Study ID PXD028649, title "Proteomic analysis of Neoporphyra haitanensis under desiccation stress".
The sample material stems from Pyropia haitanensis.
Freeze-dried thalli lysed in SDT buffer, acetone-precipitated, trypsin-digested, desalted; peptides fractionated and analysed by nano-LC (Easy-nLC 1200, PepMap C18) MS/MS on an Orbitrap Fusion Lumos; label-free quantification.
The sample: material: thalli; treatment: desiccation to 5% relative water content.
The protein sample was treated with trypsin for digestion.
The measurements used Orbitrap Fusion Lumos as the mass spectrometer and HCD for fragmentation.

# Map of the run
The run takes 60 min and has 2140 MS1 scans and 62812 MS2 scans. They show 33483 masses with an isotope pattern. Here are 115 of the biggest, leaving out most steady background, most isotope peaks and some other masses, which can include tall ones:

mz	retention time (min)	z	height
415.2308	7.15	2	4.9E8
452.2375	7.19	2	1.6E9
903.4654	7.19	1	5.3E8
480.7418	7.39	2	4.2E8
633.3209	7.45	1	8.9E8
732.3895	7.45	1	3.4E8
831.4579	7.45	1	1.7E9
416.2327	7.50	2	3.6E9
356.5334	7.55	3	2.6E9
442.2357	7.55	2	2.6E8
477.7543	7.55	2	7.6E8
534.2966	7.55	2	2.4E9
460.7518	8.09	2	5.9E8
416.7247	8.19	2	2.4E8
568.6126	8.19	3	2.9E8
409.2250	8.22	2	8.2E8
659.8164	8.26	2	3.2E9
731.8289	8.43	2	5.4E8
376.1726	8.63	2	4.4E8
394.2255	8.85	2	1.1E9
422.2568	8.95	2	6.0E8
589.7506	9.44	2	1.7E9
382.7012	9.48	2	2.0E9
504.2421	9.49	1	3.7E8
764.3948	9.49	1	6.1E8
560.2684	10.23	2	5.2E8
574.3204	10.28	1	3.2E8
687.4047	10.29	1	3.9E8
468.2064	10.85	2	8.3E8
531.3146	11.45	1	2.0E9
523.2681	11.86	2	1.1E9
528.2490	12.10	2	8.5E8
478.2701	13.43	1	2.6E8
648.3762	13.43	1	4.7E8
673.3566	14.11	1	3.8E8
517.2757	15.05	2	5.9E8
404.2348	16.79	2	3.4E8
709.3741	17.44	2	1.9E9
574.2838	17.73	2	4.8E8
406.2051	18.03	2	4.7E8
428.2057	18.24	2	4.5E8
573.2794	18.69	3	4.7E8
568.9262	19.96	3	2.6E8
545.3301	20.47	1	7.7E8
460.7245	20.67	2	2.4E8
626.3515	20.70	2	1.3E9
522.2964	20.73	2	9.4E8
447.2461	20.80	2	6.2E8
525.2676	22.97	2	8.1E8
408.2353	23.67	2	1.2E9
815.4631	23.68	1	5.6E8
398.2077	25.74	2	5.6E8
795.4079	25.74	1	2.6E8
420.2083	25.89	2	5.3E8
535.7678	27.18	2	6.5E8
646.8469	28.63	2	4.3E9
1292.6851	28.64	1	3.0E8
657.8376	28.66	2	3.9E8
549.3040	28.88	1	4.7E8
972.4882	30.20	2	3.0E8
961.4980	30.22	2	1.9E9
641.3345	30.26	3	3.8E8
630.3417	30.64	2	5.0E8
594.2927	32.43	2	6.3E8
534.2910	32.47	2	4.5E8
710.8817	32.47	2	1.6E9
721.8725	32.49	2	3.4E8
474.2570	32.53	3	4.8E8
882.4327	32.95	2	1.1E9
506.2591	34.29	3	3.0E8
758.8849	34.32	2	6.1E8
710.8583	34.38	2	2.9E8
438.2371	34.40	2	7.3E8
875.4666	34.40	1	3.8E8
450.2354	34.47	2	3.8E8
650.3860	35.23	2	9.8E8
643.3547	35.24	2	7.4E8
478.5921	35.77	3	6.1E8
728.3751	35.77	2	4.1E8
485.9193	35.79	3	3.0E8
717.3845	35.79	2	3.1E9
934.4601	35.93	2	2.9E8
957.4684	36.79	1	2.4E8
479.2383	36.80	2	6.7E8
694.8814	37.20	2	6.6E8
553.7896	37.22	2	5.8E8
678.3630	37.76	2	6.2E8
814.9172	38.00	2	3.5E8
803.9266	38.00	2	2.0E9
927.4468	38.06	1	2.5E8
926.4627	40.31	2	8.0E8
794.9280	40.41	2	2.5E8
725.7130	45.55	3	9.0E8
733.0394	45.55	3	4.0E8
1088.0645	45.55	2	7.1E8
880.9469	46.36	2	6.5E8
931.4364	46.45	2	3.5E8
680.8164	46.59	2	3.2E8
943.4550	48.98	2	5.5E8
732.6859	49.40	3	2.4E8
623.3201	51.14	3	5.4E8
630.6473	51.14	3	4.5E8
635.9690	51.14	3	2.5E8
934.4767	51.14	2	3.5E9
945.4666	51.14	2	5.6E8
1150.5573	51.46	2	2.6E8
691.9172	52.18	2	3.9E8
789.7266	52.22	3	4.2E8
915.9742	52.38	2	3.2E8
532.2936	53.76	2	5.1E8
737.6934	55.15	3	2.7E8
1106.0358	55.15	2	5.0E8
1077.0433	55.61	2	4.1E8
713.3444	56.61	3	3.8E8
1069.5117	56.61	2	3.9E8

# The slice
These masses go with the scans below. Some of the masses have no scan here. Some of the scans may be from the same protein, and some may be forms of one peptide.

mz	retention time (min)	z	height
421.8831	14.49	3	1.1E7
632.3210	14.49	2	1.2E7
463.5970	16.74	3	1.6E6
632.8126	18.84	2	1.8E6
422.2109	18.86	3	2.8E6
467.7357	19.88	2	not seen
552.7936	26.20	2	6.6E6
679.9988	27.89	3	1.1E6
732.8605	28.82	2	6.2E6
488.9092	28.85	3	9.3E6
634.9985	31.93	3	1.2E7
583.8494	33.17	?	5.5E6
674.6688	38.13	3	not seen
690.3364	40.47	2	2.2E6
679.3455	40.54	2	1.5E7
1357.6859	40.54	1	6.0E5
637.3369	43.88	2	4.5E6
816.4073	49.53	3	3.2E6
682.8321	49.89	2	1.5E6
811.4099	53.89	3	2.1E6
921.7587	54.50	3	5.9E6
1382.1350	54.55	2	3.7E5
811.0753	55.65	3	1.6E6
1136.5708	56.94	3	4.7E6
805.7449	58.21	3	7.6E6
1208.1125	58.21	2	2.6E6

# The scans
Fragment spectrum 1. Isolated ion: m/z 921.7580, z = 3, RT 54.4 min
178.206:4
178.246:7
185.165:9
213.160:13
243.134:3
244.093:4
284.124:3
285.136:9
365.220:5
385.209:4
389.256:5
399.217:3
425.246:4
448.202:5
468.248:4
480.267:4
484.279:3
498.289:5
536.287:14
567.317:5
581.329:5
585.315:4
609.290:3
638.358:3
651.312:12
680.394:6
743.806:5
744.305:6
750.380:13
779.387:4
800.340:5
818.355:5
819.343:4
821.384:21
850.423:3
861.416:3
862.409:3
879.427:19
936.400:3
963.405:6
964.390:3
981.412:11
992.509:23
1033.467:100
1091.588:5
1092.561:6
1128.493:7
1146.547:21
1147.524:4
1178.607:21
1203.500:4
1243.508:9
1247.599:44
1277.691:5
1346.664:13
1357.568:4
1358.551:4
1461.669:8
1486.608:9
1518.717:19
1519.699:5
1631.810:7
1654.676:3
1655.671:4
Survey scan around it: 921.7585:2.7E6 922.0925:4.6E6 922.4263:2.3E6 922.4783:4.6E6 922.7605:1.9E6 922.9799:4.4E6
Peak identities: y3 +FAK (365.220); y5 +GN (536.287); y6 +D (651.312); y7 +V (750.380); y8 +E (879.427); y9 +L (992.509); y10 +V (1091.588); y11 +S (1178.607); y12 +V (1277.691); b2 +FH (285.136); b3 +Y (448.202); b7 (818.355); b8 +Y (981.412); b9 +F (1128.493); b10 +D (1243.508); b11 +N (1357.568); b12 +E (1486.608); b12 2+ (743.806); y8-H2O (861.416); y8-NH3 (862.409); b7-H2O (800.340); b8-H2O (963.405); b14-H2O (1654.676); b14-NH3 (1655.671); b12 2+ iso1 (744.305)
Suggested sequence: FHYGPDTYFDNEVSVLEVDGNFAK (firm)
Probable second peptide in the scan: VLLGDVTLPDGMEDTLR (2+), giving b2 (213.160); y3 (389.256); y7 (821.384); y9 (1033.467); y10 (1146.547); y11 (1247.599); y12 (1346.664); y14 (1518.717); y15 (1631.810)

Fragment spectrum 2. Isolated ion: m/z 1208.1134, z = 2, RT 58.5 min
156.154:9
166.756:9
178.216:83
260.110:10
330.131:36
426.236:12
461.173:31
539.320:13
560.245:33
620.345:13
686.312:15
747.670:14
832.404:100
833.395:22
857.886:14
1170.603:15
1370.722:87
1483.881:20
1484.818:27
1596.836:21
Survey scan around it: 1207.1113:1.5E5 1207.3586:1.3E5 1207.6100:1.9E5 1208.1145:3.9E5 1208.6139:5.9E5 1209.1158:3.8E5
Peak identities: y7 (832.404); y12 (1370.722); b3 +DVD (330.131); b4 +M (461.173); b5 +V (560.245); int. MQ (260.110); int. LPTN (426.236); int. PTNLI (539.320)
Suggested sequence: DVDMVMQILPTNLIPDDTEKK (good)

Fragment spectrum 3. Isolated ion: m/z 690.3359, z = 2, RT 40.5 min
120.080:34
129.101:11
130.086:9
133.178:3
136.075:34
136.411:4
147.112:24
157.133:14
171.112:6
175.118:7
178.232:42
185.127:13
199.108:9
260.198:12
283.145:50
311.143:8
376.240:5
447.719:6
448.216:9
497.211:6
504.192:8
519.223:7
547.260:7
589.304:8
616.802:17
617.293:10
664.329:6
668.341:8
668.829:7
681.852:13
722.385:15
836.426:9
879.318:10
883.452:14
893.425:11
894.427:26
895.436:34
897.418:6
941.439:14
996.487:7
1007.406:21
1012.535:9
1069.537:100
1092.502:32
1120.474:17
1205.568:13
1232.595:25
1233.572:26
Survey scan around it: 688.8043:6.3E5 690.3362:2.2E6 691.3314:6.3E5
Peak identities: none made
Suggested sequence: no peptide assigned

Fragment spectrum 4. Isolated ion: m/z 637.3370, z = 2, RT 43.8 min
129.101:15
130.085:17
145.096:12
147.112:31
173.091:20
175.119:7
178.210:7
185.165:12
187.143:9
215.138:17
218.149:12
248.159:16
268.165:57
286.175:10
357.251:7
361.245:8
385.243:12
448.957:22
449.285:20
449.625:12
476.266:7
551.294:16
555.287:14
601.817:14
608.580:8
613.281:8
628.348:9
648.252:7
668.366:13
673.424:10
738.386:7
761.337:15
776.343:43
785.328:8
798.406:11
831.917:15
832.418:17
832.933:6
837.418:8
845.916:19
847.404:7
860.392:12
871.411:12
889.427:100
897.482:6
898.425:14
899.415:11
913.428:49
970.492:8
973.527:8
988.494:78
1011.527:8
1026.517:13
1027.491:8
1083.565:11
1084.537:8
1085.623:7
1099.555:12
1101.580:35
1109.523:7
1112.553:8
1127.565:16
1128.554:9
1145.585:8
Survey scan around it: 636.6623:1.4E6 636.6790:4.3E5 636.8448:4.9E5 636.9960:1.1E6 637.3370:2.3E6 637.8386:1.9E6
Peak identities: y1 +K (147.112); y2 +T (248.159); y3 +L (361.245); y4 +D (476.266); y5 +D[Cation:Na] (613.281); y6 +Y (776.343); y7 +I (889.427); y8 +V (988.494); y9 +L (1101.580); y9 2+ (551.294); y10 2+ +T (601.817); b2 +AT (173.091); b3 +L (286.175); b4 +V (385.243); b7 +IYD[Cation:Na] (798.406); b8 +D (913.428); b9 +L (1026.517); b10 +T (1127.565); y1-H2O (129.101); y1-NH3 (130.085); y7-H2O (871.411); y8-H2O (970.492); y9-H2O (1083.565); b3-H2O (268.165); a2 (145.096); a4 (357.251); int. TL-CO (187.143); int. TL (215.138)
Suggested sequence: ATLVIYDDLTK with a sodium ion in place of a proton (+21.982 Da); the site is not settled (good)

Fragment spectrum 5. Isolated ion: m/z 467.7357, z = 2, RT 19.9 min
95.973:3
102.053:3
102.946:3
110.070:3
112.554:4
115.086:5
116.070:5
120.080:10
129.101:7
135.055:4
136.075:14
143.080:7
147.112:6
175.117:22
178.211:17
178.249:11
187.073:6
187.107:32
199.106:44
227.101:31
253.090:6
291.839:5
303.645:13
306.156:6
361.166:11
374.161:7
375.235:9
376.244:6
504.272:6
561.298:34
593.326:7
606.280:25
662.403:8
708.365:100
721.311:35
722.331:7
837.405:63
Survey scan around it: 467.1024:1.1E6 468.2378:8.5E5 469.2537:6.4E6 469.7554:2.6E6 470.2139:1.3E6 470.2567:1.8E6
Peak identities: y1 +R (175.117); y3 +SI (375.235); y4 +E (504.272); y5 +G (561.298); y6 +F (708.365); y7 +E (837.405); b2 +PE (227.101); a2 (199.106); Imm-E (102.053); Imm-F (120.080)
Suggested sequence: PEFGESIR (firm)

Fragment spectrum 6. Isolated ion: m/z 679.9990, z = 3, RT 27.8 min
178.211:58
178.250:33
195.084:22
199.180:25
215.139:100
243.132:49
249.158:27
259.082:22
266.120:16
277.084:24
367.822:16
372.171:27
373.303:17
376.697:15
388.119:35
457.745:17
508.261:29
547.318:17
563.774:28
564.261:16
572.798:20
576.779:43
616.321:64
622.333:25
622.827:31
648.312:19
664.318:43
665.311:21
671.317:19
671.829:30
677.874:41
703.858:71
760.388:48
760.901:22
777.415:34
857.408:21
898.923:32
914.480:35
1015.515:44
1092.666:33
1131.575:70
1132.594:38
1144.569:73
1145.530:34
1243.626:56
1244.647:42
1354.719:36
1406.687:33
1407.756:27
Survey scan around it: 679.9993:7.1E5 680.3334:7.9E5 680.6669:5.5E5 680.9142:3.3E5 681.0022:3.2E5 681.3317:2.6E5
Peak identities: y6 (664.318); y7 +L (777.415); y8 +H (914.480); y8 2+ (457.745); y9 +T (1015.515); y9 2+ (508.261); y10 +E (1144.569); y11 +V (1243.626); y12 +Y (1406.687); y12 2+ (703.858); y13 2+ +I (760.388); b2 +LE (243.132); b3 +E (372.171); y10-H2O 2+ (563.774); y10-NH3 2+ (564.261); a2 (215.139); int. EM[Oxidation] (277.084)
Suggested sequence: LEEM[Oxidation]IYVETHLNNTSTK (firm)

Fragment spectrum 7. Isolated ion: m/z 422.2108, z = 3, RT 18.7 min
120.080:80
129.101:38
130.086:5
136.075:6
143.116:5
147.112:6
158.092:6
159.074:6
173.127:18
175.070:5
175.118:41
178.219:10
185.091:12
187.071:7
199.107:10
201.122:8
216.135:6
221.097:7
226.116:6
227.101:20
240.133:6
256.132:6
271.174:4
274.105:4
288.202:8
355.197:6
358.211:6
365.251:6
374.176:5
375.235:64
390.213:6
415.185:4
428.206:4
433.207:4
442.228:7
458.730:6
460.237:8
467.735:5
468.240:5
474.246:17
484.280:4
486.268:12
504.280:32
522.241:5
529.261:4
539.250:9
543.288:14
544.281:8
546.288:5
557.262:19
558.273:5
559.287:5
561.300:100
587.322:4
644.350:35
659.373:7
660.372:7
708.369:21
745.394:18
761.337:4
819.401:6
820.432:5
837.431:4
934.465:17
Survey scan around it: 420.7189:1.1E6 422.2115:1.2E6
Against scan 5, this peptide measures about 330.15 Da heavier. Recurring here: scan 5's y1, y3, y4, y5 and y6. Shifted by that mass: that scan's b2 to 557.262 (b5 here).
Peak identities: y1 +R (175.118); y2 +I (288.202); y3 +S (375.235); y4 +E (504.280); y5 +G (561.300); y6 +F (708.369); y8 +PE (934.465); y8 2+ (467.735); b4 (428.206); b5 +E (557.262); b7 +FG (761.337); y1-NH3 (158.092); y2-NH3 (271.174); y3-NH3 (358.211); y4-H2O (486.268); y5-H2O (543.288); y5-NH3 (544.281); y7-H2O (819.401); y8-H2O 2+ (458.730); b5-H2O (539.250); a2 (175.070); a5 (529.261); int. SI-CO (173.127); int. GE (187.071); int. PE-CO (199.107); int. SI (201.122); int. SK (216.135); int. PE (227.101); int. GES (274.105); int. KPE (355.197); int. SKPE (442.228); Imm-F (120.080); y8 2+ iso1 (468.240)
Suggested sequence: N[Deamidated]SKPEFGESIR (firm)

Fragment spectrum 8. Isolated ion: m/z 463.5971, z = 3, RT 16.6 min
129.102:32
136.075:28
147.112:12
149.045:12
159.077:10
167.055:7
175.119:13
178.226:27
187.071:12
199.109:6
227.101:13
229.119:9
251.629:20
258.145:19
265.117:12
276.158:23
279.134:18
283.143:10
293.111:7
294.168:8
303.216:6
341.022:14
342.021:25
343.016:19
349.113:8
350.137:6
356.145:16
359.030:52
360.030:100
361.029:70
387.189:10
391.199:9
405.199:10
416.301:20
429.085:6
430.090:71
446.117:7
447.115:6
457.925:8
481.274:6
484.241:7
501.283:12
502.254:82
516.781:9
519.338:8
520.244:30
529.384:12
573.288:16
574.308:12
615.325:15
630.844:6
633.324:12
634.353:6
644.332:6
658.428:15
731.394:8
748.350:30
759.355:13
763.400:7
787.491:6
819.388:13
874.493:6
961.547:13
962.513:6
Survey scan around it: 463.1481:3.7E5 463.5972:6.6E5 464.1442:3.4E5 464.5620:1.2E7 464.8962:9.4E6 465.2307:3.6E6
Peak identities: y1 +R (175.119); y2 +K (303.216); y3 +L (416.301); y4 +L (529.384); y5 +E (658.428); y7 +SE (874.493); y8 +S (961.547); y8 2+ (481.274); y9 2+ +A (516.781); y10 2+ +D (574.308); y11 2+ +L (630.844); b5 2+ (258.145); p-NH3 3+ (457.925)
Suggested sequence: KLDASSEELLKR (good)

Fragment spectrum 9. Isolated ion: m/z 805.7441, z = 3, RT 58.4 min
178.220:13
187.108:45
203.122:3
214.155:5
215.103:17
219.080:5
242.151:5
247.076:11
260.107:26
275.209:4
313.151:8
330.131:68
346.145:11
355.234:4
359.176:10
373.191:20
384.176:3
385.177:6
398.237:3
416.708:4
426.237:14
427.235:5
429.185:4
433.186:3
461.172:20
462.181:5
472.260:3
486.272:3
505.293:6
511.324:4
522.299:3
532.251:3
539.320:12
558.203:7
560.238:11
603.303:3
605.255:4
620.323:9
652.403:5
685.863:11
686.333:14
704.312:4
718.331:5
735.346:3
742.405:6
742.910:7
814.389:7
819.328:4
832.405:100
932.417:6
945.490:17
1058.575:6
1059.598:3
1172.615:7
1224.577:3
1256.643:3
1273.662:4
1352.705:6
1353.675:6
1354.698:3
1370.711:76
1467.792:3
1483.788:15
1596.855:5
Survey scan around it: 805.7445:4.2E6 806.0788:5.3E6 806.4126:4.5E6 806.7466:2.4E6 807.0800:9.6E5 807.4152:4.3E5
Same neutral mass as scan 2, at another charge and at about the same time. Recurring here: scan 2's b3, b4, b5, y7 and y12.
Peak identities: y2 +KK (275.209); y4 +TE (505.293); y5 +D (620.323); y6 +D (735.346); y7 +P (832.405); y7 2+ (416.708); y8 +I (945.490); y9 +L (1058.575); y10 +N (1172.615); y11 +T (1273.662); y12 +P (1370.711); y12 2+ (685.863); y13 +L (1483.788); y13 2+ (742.405); y14 +I (1596.855); b2 +DV (215.103); b3 +D (330.131); b4 +M (461.172); b5 +V (560.238); b7 +MQ (819.328); b8 +I (932.417); y5-NH3 (603.303); y6-NH3 (718.331); y6-H2O 2+ (359.176); y7-H2O (814.389); y11-NH3 (1256.643); y12-H2O (1352.705); y12-NH3 (1353.675); a2 (187.108); int. QI-CO (214.155); int. DM-CO (219.080); int. QI (242.151); int. DM (247.076); int. MQ (260.107); int. PTN (313.151); int. VDM (346.145); int. QIL (355.234); int. MQI (373.191); int. LPTN (426.237); int. VMQI (472.260); int. MQIL (486.272); int. PTNLI (539.320); int. PDDTE (558.203); y13 2+ iso1 (742.910)
Suggested sequence: DVDMVMQILPTNLIPDDTEKK (firm)

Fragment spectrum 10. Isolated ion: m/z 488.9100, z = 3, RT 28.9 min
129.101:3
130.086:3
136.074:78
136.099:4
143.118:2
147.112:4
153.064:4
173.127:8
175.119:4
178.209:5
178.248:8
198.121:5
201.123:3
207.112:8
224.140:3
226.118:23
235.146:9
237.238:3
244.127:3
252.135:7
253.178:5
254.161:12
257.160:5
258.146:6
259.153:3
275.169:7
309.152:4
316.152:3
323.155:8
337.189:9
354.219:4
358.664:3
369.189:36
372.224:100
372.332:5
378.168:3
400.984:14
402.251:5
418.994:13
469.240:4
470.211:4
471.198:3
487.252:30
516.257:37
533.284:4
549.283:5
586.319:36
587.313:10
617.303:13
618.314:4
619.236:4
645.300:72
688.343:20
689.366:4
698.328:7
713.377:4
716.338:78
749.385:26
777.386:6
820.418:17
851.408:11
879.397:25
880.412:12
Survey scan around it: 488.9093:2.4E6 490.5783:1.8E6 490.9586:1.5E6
Peak identities: y1 +K (147.112); y2 +Q (275.169); y3 +P (372.224); y4 +D (487.252); y4 2+ (244.127); y5 +V (586.319); y6 +Y (749.385); y7 +A (820.418); b2 +RP (254.161); b3 +D (369.189); b4 +F (516.257); b5 +E (645.300); b5 2+ (323.155); b6 +A (716.338); b7 +Y (879.397); y1-H2O (129.101); y1-NH3 (130.086); y2-H2O (257.160); y2-NH3 (258.146); y4-H2O (469.240); b6-H2O (698.328); a5 (617.303); a6 (688.343); a7 (851.408); int. PQ (226.118); int. YVD (378.168); Imm-Y (136.074)
Suggested sequence: RPDFEAYVDPQK (firm)

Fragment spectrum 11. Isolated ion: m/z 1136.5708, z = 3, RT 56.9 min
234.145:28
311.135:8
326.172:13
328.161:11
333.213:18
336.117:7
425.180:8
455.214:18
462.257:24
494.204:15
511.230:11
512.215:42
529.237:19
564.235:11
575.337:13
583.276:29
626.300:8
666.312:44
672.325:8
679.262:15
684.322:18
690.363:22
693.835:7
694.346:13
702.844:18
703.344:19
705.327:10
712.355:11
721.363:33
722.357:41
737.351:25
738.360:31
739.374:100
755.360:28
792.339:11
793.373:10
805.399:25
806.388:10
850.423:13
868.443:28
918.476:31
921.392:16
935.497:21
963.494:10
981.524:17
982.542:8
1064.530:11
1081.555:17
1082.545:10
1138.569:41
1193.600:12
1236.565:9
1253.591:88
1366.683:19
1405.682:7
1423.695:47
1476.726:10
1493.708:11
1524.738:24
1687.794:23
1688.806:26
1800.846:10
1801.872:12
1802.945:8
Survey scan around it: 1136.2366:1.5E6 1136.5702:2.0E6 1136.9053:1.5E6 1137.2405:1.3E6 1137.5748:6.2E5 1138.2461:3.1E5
Peak identities: y2 +SK (234.145); y3 +V (333.213); y4 +E (462.257); y5 +I (575.337); y6 +D (690.363); y7 +D (805.399); y8 +L (918.476); y9 +Y (1081.555); y10 +G (1138.569); y11 +N[Deamidated] (1253.591); y12 +I (1366.683); y13 +G (1423.695); y13 2+ (712.355); y14 +T (1524.738); y15 +Y (1687.794); b3 +QAQ (328.161); b5 +NS (529.237); b6 +P (626.300); b7 +I (739.374); b9 +PV (935.497); b10 +E (1064.530); b11 +E (1193.600); b14 +QTA (1493.708); y11-NH3 (1236.565); y13-H2O 2+ (703.344); b3-NH3 (311.135); b4-NH3 (425.180); b5-H2O (511.230); b5-NH3 (512.215); b7-H2O (721.363); b7-NH3 (722.357); b13-NH3 (1405.682); int. PVE (326.172); int. N[Deamidated]GY (336.117); int. PVEE (455.214); int. PVEEQ (583.276); int. PVEEQT (684.322); y15 iso1 (1688.806)
Suggested sequence: QAQNSPIPVEEQTAIIYTGIN[Deamidated]GYLDDIEVSK picked at isotope +1 (good)

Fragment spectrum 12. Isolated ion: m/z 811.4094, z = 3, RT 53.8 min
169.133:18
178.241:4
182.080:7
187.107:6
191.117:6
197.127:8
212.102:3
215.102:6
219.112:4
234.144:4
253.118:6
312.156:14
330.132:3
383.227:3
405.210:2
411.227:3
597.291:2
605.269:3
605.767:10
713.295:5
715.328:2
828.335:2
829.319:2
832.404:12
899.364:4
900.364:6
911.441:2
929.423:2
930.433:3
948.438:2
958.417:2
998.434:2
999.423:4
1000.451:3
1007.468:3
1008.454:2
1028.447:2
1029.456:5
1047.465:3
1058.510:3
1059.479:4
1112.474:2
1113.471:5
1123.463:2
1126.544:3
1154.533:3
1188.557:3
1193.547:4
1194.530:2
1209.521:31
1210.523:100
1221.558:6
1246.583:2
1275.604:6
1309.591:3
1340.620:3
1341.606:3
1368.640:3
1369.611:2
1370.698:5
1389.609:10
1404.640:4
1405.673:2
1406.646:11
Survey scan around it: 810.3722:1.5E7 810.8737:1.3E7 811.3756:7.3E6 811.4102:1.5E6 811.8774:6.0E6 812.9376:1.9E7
Peak identities: none made
Suggested sequence: no confident match

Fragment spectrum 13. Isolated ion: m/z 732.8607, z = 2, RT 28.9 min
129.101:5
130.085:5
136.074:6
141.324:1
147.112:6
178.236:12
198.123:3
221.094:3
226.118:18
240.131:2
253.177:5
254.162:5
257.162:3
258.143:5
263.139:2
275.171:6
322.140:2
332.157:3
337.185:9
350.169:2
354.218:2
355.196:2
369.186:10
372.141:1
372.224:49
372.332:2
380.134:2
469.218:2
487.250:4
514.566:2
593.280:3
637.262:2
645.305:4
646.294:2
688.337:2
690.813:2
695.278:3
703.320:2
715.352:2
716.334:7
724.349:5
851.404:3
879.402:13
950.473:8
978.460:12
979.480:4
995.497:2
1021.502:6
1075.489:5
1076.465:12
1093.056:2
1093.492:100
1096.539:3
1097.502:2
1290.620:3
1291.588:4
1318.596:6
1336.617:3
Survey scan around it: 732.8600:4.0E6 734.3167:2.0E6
The same neutral mass as scan 10, at another charge and at about the same time. Recurring here: scan 10's b3, b5, b6, b7, y1, y2, y3 and y4.
Peak identities: y1 +K (147.112); y2 +Q (275.171); y3 +P (372.224); y4 +D (487.250); y9 (1096.539); b2 +RP (254.162); b3 +D (369.186); b5 +FE (645.305); b6 +A (716.334); b7 +Y (879.402); b8 +V (978.460); b9 +D (1093.492); b11 +PQ (1318.596); y1-H2O (129.101); y1-NH3 (130.085); y2-H2O (257.162); y2-NH3 (258.143); y3-NH3 (355.196); y11-H2O (1290.620); y11-NH3 (1291.588); y11-NH3 2+ (646.294); b9-H2O (1075.489); b9-NH3 (1076.465); a6 (688.337); a7 (851.404); a8 (950.473); p-NH3 2+ (724.349); int. PQ-CO (198.123); int. PQ (226.118); int. YV (263.139); Imm-Y (136.074)
Suggested sequence: RPDFEAYVDPQK (firm)

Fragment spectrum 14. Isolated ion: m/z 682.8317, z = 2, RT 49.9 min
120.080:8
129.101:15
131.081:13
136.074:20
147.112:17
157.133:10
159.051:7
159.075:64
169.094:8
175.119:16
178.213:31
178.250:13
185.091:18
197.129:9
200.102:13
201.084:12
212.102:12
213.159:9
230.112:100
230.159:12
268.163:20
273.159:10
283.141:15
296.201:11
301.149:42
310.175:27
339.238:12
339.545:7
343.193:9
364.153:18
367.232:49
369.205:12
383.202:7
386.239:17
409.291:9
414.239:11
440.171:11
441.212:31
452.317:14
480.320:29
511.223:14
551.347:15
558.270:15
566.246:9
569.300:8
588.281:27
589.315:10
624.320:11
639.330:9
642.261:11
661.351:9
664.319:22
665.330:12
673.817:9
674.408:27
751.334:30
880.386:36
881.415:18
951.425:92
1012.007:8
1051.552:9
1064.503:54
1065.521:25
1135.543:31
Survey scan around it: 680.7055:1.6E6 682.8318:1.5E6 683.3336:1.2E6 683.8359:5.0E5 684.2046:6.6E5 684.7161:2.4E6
Peak identities: y1 +K (147.112); y2 +Y (310.175); y3 +M (441.212); y4 +F (588.281); y6 +EY (880.386); y7 +A (951.425); y8 +L (1064.503); y9 +A (1135.543); b2 +TG (159.075); b3 +A (230.112); b4 +A (301.149); y1-H2O (129.101); b3-H2O (212.102); b4-H2O (283.141); a2 (131.081); p-H2O 2+ (673.817); int. GAA (200.102); int. AE (201.084); Imm-F (120.080); Imm-Y (136.074)
Suggested sequence: TGAALAEYFMYK (firm)

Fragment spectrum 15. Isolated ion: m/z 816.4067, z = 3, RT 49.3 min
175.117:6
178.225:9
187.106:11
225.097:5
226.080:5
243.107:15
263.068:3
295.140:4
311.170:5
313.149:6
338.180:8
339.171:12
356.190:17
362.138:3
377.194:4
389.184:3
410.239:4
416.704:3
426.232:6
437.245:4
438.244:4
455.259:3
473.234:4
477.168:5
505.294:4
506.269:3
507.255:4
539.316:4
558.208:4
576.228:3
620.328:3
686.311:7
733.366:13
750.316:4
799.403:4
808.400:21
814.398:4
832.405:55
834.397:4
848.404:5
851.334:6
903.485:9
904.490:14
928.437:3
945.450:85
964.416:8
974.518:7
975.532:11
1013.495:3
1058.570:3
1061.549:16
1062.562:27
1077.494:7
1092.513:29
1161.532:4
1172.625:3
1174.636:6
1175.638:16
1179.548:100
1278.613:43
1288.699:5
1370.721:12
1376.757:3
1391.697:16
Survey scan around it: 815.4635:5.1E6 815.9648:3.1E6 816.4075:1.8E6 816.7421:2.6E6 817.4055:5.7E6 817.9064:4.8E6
Compared with scan 9, the neutral mass is about 31.99 Da heavier. Shared peaks include scan 9's y4, y5, y7, y7 2+, y9, y10 and y12. Shifted by that mass: scan 9's b7 to 851.334, b8 to 964.416.
Peak identities: y4 (505.294); y5 +D (620.328); y7 +PD (832.405); y7 2+ (416.704); y9 +LI (1058.570); y10 +N (1172.625); y12 +PT (1370.721); b4 (477.168); b5 +V (576.228); b7 +M[Oxidation]Q (851.334); b8 +I (964.416); b9 +L (1077.494); y7-H2O (814.398); b9-CH4SO (1013.495); a2 (187.106)
Suggested sequence: DVDM[Oxidation]VM[Oxidation]QILPTNLIPDDTEKK (firm)
Probable second peptide in the scan: QNLVSFPDNLEAMR (2+), giving b2 (243.107); b3 (356.190); y3 (377.194); b4 (455.259); y6 (733.366); y8 (945.450); y9 (1092.513); y10 (1179.548); y11 (1278.613); y12 (1391.697)

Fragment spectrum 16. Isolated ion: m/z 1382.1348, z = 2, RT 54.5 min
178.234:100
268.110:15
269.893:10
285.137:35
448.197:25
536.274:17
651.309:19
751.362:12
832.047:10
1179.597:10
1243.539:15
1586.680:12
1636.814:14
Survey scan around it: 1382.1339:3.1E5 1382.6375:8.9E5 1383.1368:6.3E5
The same neutral mass as scan 1, at another charge and at about the same time. Shared peaks include that scan's b2, b3, y5 and y6.
Peak identities: y5 (536.274); y6 +D (651.309); b2 +FH (285.137); b3 +Y (448.197)
Suggested sequence: FHYGPDTYFDNEVSVLEVDGNFAK (tentative)

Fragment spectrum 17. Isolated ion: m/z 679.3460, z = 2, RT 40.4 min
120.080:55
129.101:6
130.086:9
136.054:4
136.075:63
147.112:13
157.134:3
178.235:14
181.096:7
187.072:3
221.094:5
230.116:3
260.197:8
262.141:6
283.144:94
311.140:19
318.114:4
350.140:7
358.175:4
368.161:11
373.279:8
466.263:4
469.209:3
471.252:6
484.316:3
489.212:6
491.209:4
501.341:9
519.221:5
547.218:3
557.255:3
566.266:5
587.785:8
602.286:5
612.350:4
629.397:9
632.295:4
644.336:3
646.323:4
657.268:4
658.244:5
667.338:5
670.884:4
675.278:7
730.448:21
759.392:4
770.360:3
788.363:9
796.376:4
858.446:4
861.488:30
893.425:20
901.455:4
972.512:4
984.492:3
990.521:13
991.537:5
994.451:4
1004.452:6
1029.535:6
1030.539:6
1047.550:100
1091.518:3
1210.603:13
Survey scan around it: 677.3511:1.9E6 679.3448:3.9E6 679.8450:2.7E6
Peak identities: y1 +K (147.112); y2 +L (260.197); y3 +L (373.279); y4 +Q (501.341); y5 +Q (629.397); y6 +T (730.448); y7 +M (861.488); y8 +E (990.521); y9 +G (1047.550); y10 +Y (1210.603); b2 +FY (311.140); b3 +G (368.161); y1-H2O (129.101); y1-NH3 (130.086); y4-NH3 (484.316); y8-H2O (972.512); y9-H2O (1029.535); y9-NH3 (1030.539); a2 (283.144); int. GE (187.072); int. YG (221.094); int. GEM (318.114); int. MTQQ (489.212); Imm-F (120.080); Imm-Y (136.075)
Suggested sequence: FYGEMTQQLLK (firm)

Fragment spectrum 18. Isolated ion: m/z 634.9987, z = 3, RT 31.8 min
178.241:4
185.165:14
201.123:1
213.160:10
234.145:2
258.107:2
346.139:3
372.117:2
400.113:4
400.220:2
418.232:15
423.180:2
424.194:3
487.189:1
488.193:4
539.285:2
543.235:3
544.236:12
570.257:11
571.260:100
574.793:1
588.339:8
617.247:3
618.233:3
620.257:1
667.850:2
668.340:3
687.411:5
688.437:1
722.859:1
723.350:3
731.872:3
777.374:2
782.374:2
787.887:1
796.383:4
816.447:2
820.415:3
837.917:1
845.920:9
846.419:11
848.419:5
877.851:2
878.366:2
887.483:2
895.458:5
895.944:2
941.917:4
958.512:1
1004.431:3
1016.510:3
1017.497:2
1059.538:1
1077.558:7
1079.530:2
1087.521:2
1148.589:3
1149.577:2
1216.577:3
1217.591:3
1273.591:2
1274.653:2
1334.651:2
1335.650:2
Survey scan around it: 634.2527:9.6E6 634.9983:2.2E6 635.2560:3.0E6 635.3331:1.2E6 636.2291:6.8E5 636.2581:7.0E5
Peak identities: y4 (588.339); y5 +V (687.411); y6 +E (816.447); y7 +A (887.483); y8 +A (958.512); b10 (1016.510); b11 +A (1087.521); b12 +E (1216.577); y6-NH3 2+ (400.220); a11 (1059.538); b12 iso1 (1217.591)
Suggested sequence: ATQPLDPSIAAEVRAWR and a sodium ion in place of a proton (+21.982 Da), position not fixed by the fragments (speculative)

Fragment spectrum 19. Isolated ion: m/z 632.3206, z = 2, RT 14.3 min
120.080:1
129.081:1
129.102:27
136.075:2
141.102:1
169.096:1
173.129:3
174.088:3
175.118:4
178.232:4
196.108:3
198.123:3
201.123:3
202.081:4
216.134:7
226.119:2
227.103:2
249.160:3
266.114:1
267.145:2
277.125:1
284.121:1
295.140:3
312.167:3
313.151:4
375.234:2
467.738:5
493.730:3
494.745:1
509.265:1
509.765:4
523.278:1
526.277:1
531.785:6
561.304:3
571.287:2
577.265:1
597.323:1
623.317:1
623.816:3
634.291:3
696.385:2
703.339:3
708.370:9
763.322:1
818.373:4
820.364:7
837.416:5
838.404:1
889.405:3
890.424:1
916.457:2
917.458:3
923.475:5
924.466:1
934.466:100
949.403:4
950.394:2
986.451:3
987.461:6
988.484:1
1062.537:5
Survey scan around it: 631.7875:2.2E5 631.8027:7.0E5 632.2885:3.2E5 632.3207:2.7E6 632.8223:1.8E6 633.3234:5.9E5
Against scan 7, this peptide measures about 0.98 Da lighter. Shared peaks include scan 7's y1, y3, y5, y6, y8 and y8 2+.
Peak identities: y1 +R (175.118); y3 +SI (375.234); y5 +GE (561.304); y6 +F (708.370); y7 +E (837.416); y8 +P (934.466); y8 2+ (467.738); y9 +K (1062.537); y9 2+ (531.785); b2 +NS (202.081); b6 (703.339); b8 +GE (889.405); y8-H2O (916.457); y9-NH3 2+ (523.278); b3-H2O (312.167); b3-NH3 (313.151); a2 (174.088); p-H2O 2+ (623.317); p-NH3 2+ (623.816); int. SI-CO (173.129); int. SK-H2O (198.123); int. SI (201.123); int. SK (216.134); int. PE (227.103); Imm-F (120.080)
Suggested sequence: NSKPEFGESIR (firm)

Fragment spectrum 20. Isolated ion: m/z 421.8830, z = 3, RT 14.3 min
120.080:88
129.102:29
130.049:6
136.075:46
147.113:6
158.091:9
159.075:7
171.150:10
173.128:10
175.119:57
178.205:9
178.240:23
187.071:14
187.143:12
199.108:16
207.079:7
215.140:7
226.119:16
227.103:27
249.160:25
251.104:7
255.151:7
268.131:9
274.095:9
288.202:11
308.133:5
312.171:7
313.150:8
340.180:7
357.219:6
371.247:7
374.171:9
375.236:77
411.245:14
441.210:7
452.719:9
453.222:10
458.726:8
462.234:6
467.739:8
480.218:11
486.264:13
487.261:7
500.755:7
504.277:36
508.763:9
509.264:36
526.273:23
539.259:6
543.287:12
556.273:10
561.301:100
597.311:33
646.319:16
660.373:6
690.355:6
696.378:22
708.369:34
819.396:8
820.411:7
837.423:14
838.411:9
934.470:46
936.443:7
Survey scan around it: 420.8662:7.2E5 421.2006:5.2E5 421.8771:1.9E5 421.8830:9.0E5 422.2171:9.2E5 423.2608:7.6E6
Same neutral mass as scan 19, at another charge and at about the same time. Shared peaks include scan 19's y1, y3, y5, y6, y7, y8 and y8 2+.
Peak identities: y1 +R (175.119); y2 +I (288.202); y3 +S (375.236); y4 +E (504.277); y5 +G (561.301); y6 +F (708.369); y7 +E (837.423); y8 +P (934.470); y8 2+ (467.739); b5 (556.273); y1-NH3 (158.091); y3-H2O (357.219); y4-H2O (486.264); y5-H2O (543.287); y6-H2O (690.355); y7-H2O (819.396); y8-H2O 2+ (458.726); b3-H2O (312.171); b3-NH3 (313.150); b9-NH3 2+ (480.218); int. GE-CO (159.075); int. GE (187.071); int. PE-CO (199.108); int. PE (227.103); int. PEF (374.171); Imm-F (120.080)
Suggested sequence: NSKPEFGESIR (firm)

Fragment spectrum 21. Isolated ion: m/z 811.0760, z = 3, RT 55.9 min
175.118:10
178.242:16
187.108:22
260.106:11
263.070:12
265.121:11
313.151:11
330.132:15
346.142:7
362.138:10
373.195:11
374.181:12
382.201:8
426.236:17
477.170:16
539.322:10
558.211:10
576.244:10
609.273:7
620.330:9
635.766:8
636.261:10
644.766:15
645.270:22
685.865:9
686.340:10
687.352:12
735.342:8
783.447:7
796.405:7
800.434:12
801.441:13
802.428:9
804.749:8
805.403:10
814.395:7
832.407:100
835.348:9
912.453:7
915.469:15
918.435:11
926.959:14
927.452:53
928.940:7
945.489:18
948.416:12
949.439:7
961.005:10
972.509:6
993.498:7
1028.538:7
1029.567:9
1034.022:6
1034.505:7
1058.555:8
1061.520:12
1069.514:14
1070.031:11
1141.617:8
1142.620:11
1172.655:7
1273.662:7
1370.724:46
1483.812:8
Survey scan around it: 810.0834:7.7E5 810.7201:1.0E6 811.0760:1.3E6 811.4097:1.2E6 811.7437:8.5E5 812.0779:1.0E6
Against scan 15, this peptide measures about 15.99 Da lighter. Shared peaks include that scan's b4, y5, y7, y9 and y12. Shifted by that mass: that scan's b7 to 835.348, b8 to 948.416, b9 to 1061.520.
Peak identities: y5 (620.330); y6 +D (735.342); y7 +P (832.407); y8 +I (945.489); y9 +L (1058.555); y11 +TN (1273.662); y12 +P (1370.724); y12 2+ (685.865); y13 +L (1483.812); b3 +DVD (330.132); b4 +M[Oxidation] (477.170); b5 +V (576.244); b7 +MQ (835.348); b8 +I (948.416); b9 +L (1061.520); y7-H2O (814.395); a2 (187.108); p-NH3 3+ (805.403); int. PTN (313.151); int. VDM[Oxidation] (362.138); int. MQI (373.195); int. LPTN (426.236); int. PTNLI (539.322); int. PDDTE (558.211)
Suggested sequence: DVDM[Oxidation]VMQILPTNLIPDDTEKK (good)

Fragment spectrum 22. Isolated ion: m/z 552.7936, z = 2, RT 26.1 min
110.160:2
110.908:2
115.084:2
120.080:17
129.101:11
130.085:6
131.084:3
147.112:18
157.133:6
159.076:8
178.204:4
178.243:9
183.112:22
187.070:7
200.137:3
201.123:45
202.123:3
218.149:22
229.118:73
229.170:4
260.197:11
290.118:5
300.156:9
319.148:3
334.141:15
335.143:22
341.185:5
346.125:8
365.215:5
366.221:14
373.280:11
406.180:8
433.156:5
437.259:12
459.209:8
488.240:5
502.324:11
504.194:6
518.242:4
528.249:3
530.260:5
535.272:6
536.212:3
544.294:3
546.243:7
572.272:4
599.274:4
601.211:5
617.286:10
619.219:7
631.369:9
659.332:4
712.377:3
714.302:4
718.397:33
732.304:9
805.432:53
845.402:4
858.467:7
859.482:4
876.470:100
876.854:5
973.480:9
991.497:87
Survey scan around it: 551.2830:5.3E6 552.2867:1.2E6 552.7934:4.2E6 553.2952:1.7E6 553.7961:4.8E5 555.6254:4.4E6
Peak identities: y1 +K (147.112); y2 +L (260.197); y3 +L (373.280); y4 +E (502.324); y5 +E (631.369); y6 +S (718.397); y7 +S (805.432); y8 +A (876.470); y9 +D (991.497); b2 +LD (229.118); b3 +A (300.156); b7 (732.304); b8 +L (845.402); y1-H2O (129.101); y1-NH3 (130.085); y8-H2O (858.467); y9-H2O (973.480); b7-H2O (714.302); a2 (201.123); int. AS (159.076); int. DA (187.070); int. SEE (346.125); int. SSEE (433.156); int. SEEL (459.209)
Suggested sequence: LDASSEELLK (firm)

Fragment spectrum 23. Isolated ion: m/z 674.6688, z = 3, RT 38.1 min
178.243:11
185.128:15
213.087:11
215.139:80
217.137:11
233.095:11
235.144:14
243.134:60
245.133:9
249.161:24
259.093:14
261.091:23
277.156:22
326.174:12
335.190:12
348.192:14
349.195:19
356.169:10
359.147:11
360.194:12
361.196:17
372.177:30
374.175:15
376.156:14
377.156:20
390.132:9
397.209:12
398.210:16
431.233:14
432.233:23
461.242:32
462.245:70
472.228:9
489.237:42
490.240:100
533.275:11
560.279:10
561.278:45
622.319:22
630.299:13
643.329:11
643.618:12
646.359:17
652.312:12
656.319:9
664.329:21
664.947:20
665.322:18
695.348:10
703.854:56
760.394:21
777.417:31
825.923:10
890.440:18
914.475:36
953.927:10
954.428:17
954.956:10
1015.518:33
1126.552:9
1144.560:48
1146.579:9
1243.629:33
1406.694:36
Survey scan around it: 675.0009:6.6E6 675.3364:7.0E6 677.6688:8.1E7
Against scan 6, this peptide measures about 15.99 Da lighter. The peaks in common include scan 6's y7, y8, y9, y10, y11, y12, y12 2+ and y13 2+.
Peak identities: y3 +STK (335.190); y6 +NNT (664.329); y7 +L (777.417); y8 +H (914.475); y9 +T (1015.518); y10 +E (1144.560); y11 +V (1243.629); y11 2+ (622.319); y12 +Y (1406.694); y12 2+ (703.854); y13 2+ +I (760.394); y14 2+ +M (825.923); y15 2+ +E (890.440); y16 2+ +E (954.956); b2 +LE (243.134); b3 +E (372.177); y10-H2O (1126.552); a2 (215.139); int. MI-CO (217.137); int. EM-CO (233.095); int. MI (245.133); int. IY-CO (249.161); int. EE (259.093); int. EM (261.091); int. IY (277.156); int. EMI (374.175); int. EEM (390.132)
Suggested sequence: LEEMIYVETHLNNTSTK (firm)

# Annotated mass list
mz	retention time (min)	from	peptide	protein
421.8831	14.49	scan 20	NSKPEFGESIR	atpA
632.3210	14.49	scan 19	NSKPEFGESIR	atpA
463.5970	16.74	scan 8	KLDASSEELLKR	atpA
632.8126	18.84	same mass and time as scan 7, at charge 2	N[Deamidated]SKPEFGESIR	atpA
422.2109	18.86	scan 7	N[Deamidated]SKPEFGESIR	atpA
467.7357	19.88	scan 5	PEFGESIR	atpA
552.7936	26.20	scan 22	LDASSEELLK	atpA
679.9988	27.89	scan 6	LEEM[Oxidation]IYVETHLNNTSTK	Uncharacterized protein (A0ACC3BYM7)
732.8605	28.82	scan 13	RPDFEAYVDPQK	Uncharacterized protein (A0ACC3BYM7)
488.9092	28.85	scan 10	RPDFEAYVDPQK	Uncharacterized protein (A0ACC3BYM7)
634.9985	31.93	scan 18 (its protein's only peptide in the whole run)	ATQPLDPSIAAEVRAWR with a sodium ion in place of a proton (+21.982 Da); the site is not settled (only a guess)	Uncharacterized protein (A0ACC3BRR8), if the peptide is right (rests on one peptide)
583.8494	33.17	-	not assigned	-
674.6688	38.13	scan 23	LEEMIYVETHLNNTSTK	Uncharacterized protein (A0ACC3BYM7)
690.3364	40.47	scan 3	not assigned	-
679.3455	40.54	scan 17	FYGEMTQQLLK	Uncharacterized protein (A0ACC3BYM7)
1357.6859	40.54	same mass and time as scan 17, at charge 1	FYGEMTQQLLK	Uncharacterized protein (A0ACC3BYM7)
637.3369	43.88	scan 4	ATLVIYDDLTK plus a sodium ion in place of a proton (+21.982 Da), site not determined	atpA
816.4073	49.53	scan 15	DVDM[Oxidation]VM[Oxidation]QILPTNLIPDDTEKK	Uncharacterized protein (A0ACC3BYM7)
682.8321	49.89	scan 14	TGAALAEYFMYK	atpA
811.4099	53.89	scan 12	not assigned	-
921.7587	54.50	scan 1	FHYGPDTYFDNEVSVLEVDGNFAK	Uncharacterized protein (A0ACC3BYM7)
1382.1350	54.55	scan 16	FHYGPDTYFDNEVSVLEVDGNFAK (uncertain)	Uncharacterized protein (A0ACC3BYM7), if the peptide is right
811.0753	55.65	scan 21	DVDM[Oxidation]VMQILPTNLIPDDTEKK	Uncharacterized protein (A0ACC3BYM7)
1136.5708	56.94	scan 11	QAQNSPIPVEEQTAIIYTGIN[Deamidated]GYLDDIEVSK picked at isotope +1	atpA
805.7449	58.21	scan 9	DVDMVMQILPTNLIPDDTEKK	Uncharacterized protein (A0ACC3BYM7)
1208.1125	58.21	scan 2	DVDMVMQILPTNLIPDDTEKK	Uncharacterized protein (A0ACC3BYM7)

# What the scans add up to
- Scans 1, 2, 6, 9, 10, 13, 15, 17, 21 and 23: 5 peptides of Uncharacterized protein (I4F81_005541, A0ACC3BYM7, Pyropia yezoensis). These scans cover residues 217-228, 230-250 and 294-345 of its 384 residues. Scan 16 may belong here too.
- Scans 4, 5, 7, 8, 11, 14, 19, 20 and 22: 7 peptides of ATP synthase subunit alpha, chloroplastic (atpA, M9PQN6, Pyropia haitanensis). These scans cover residues 242-253, 256-266, 423-453, 467-477 and 481-492 of its 504 residues.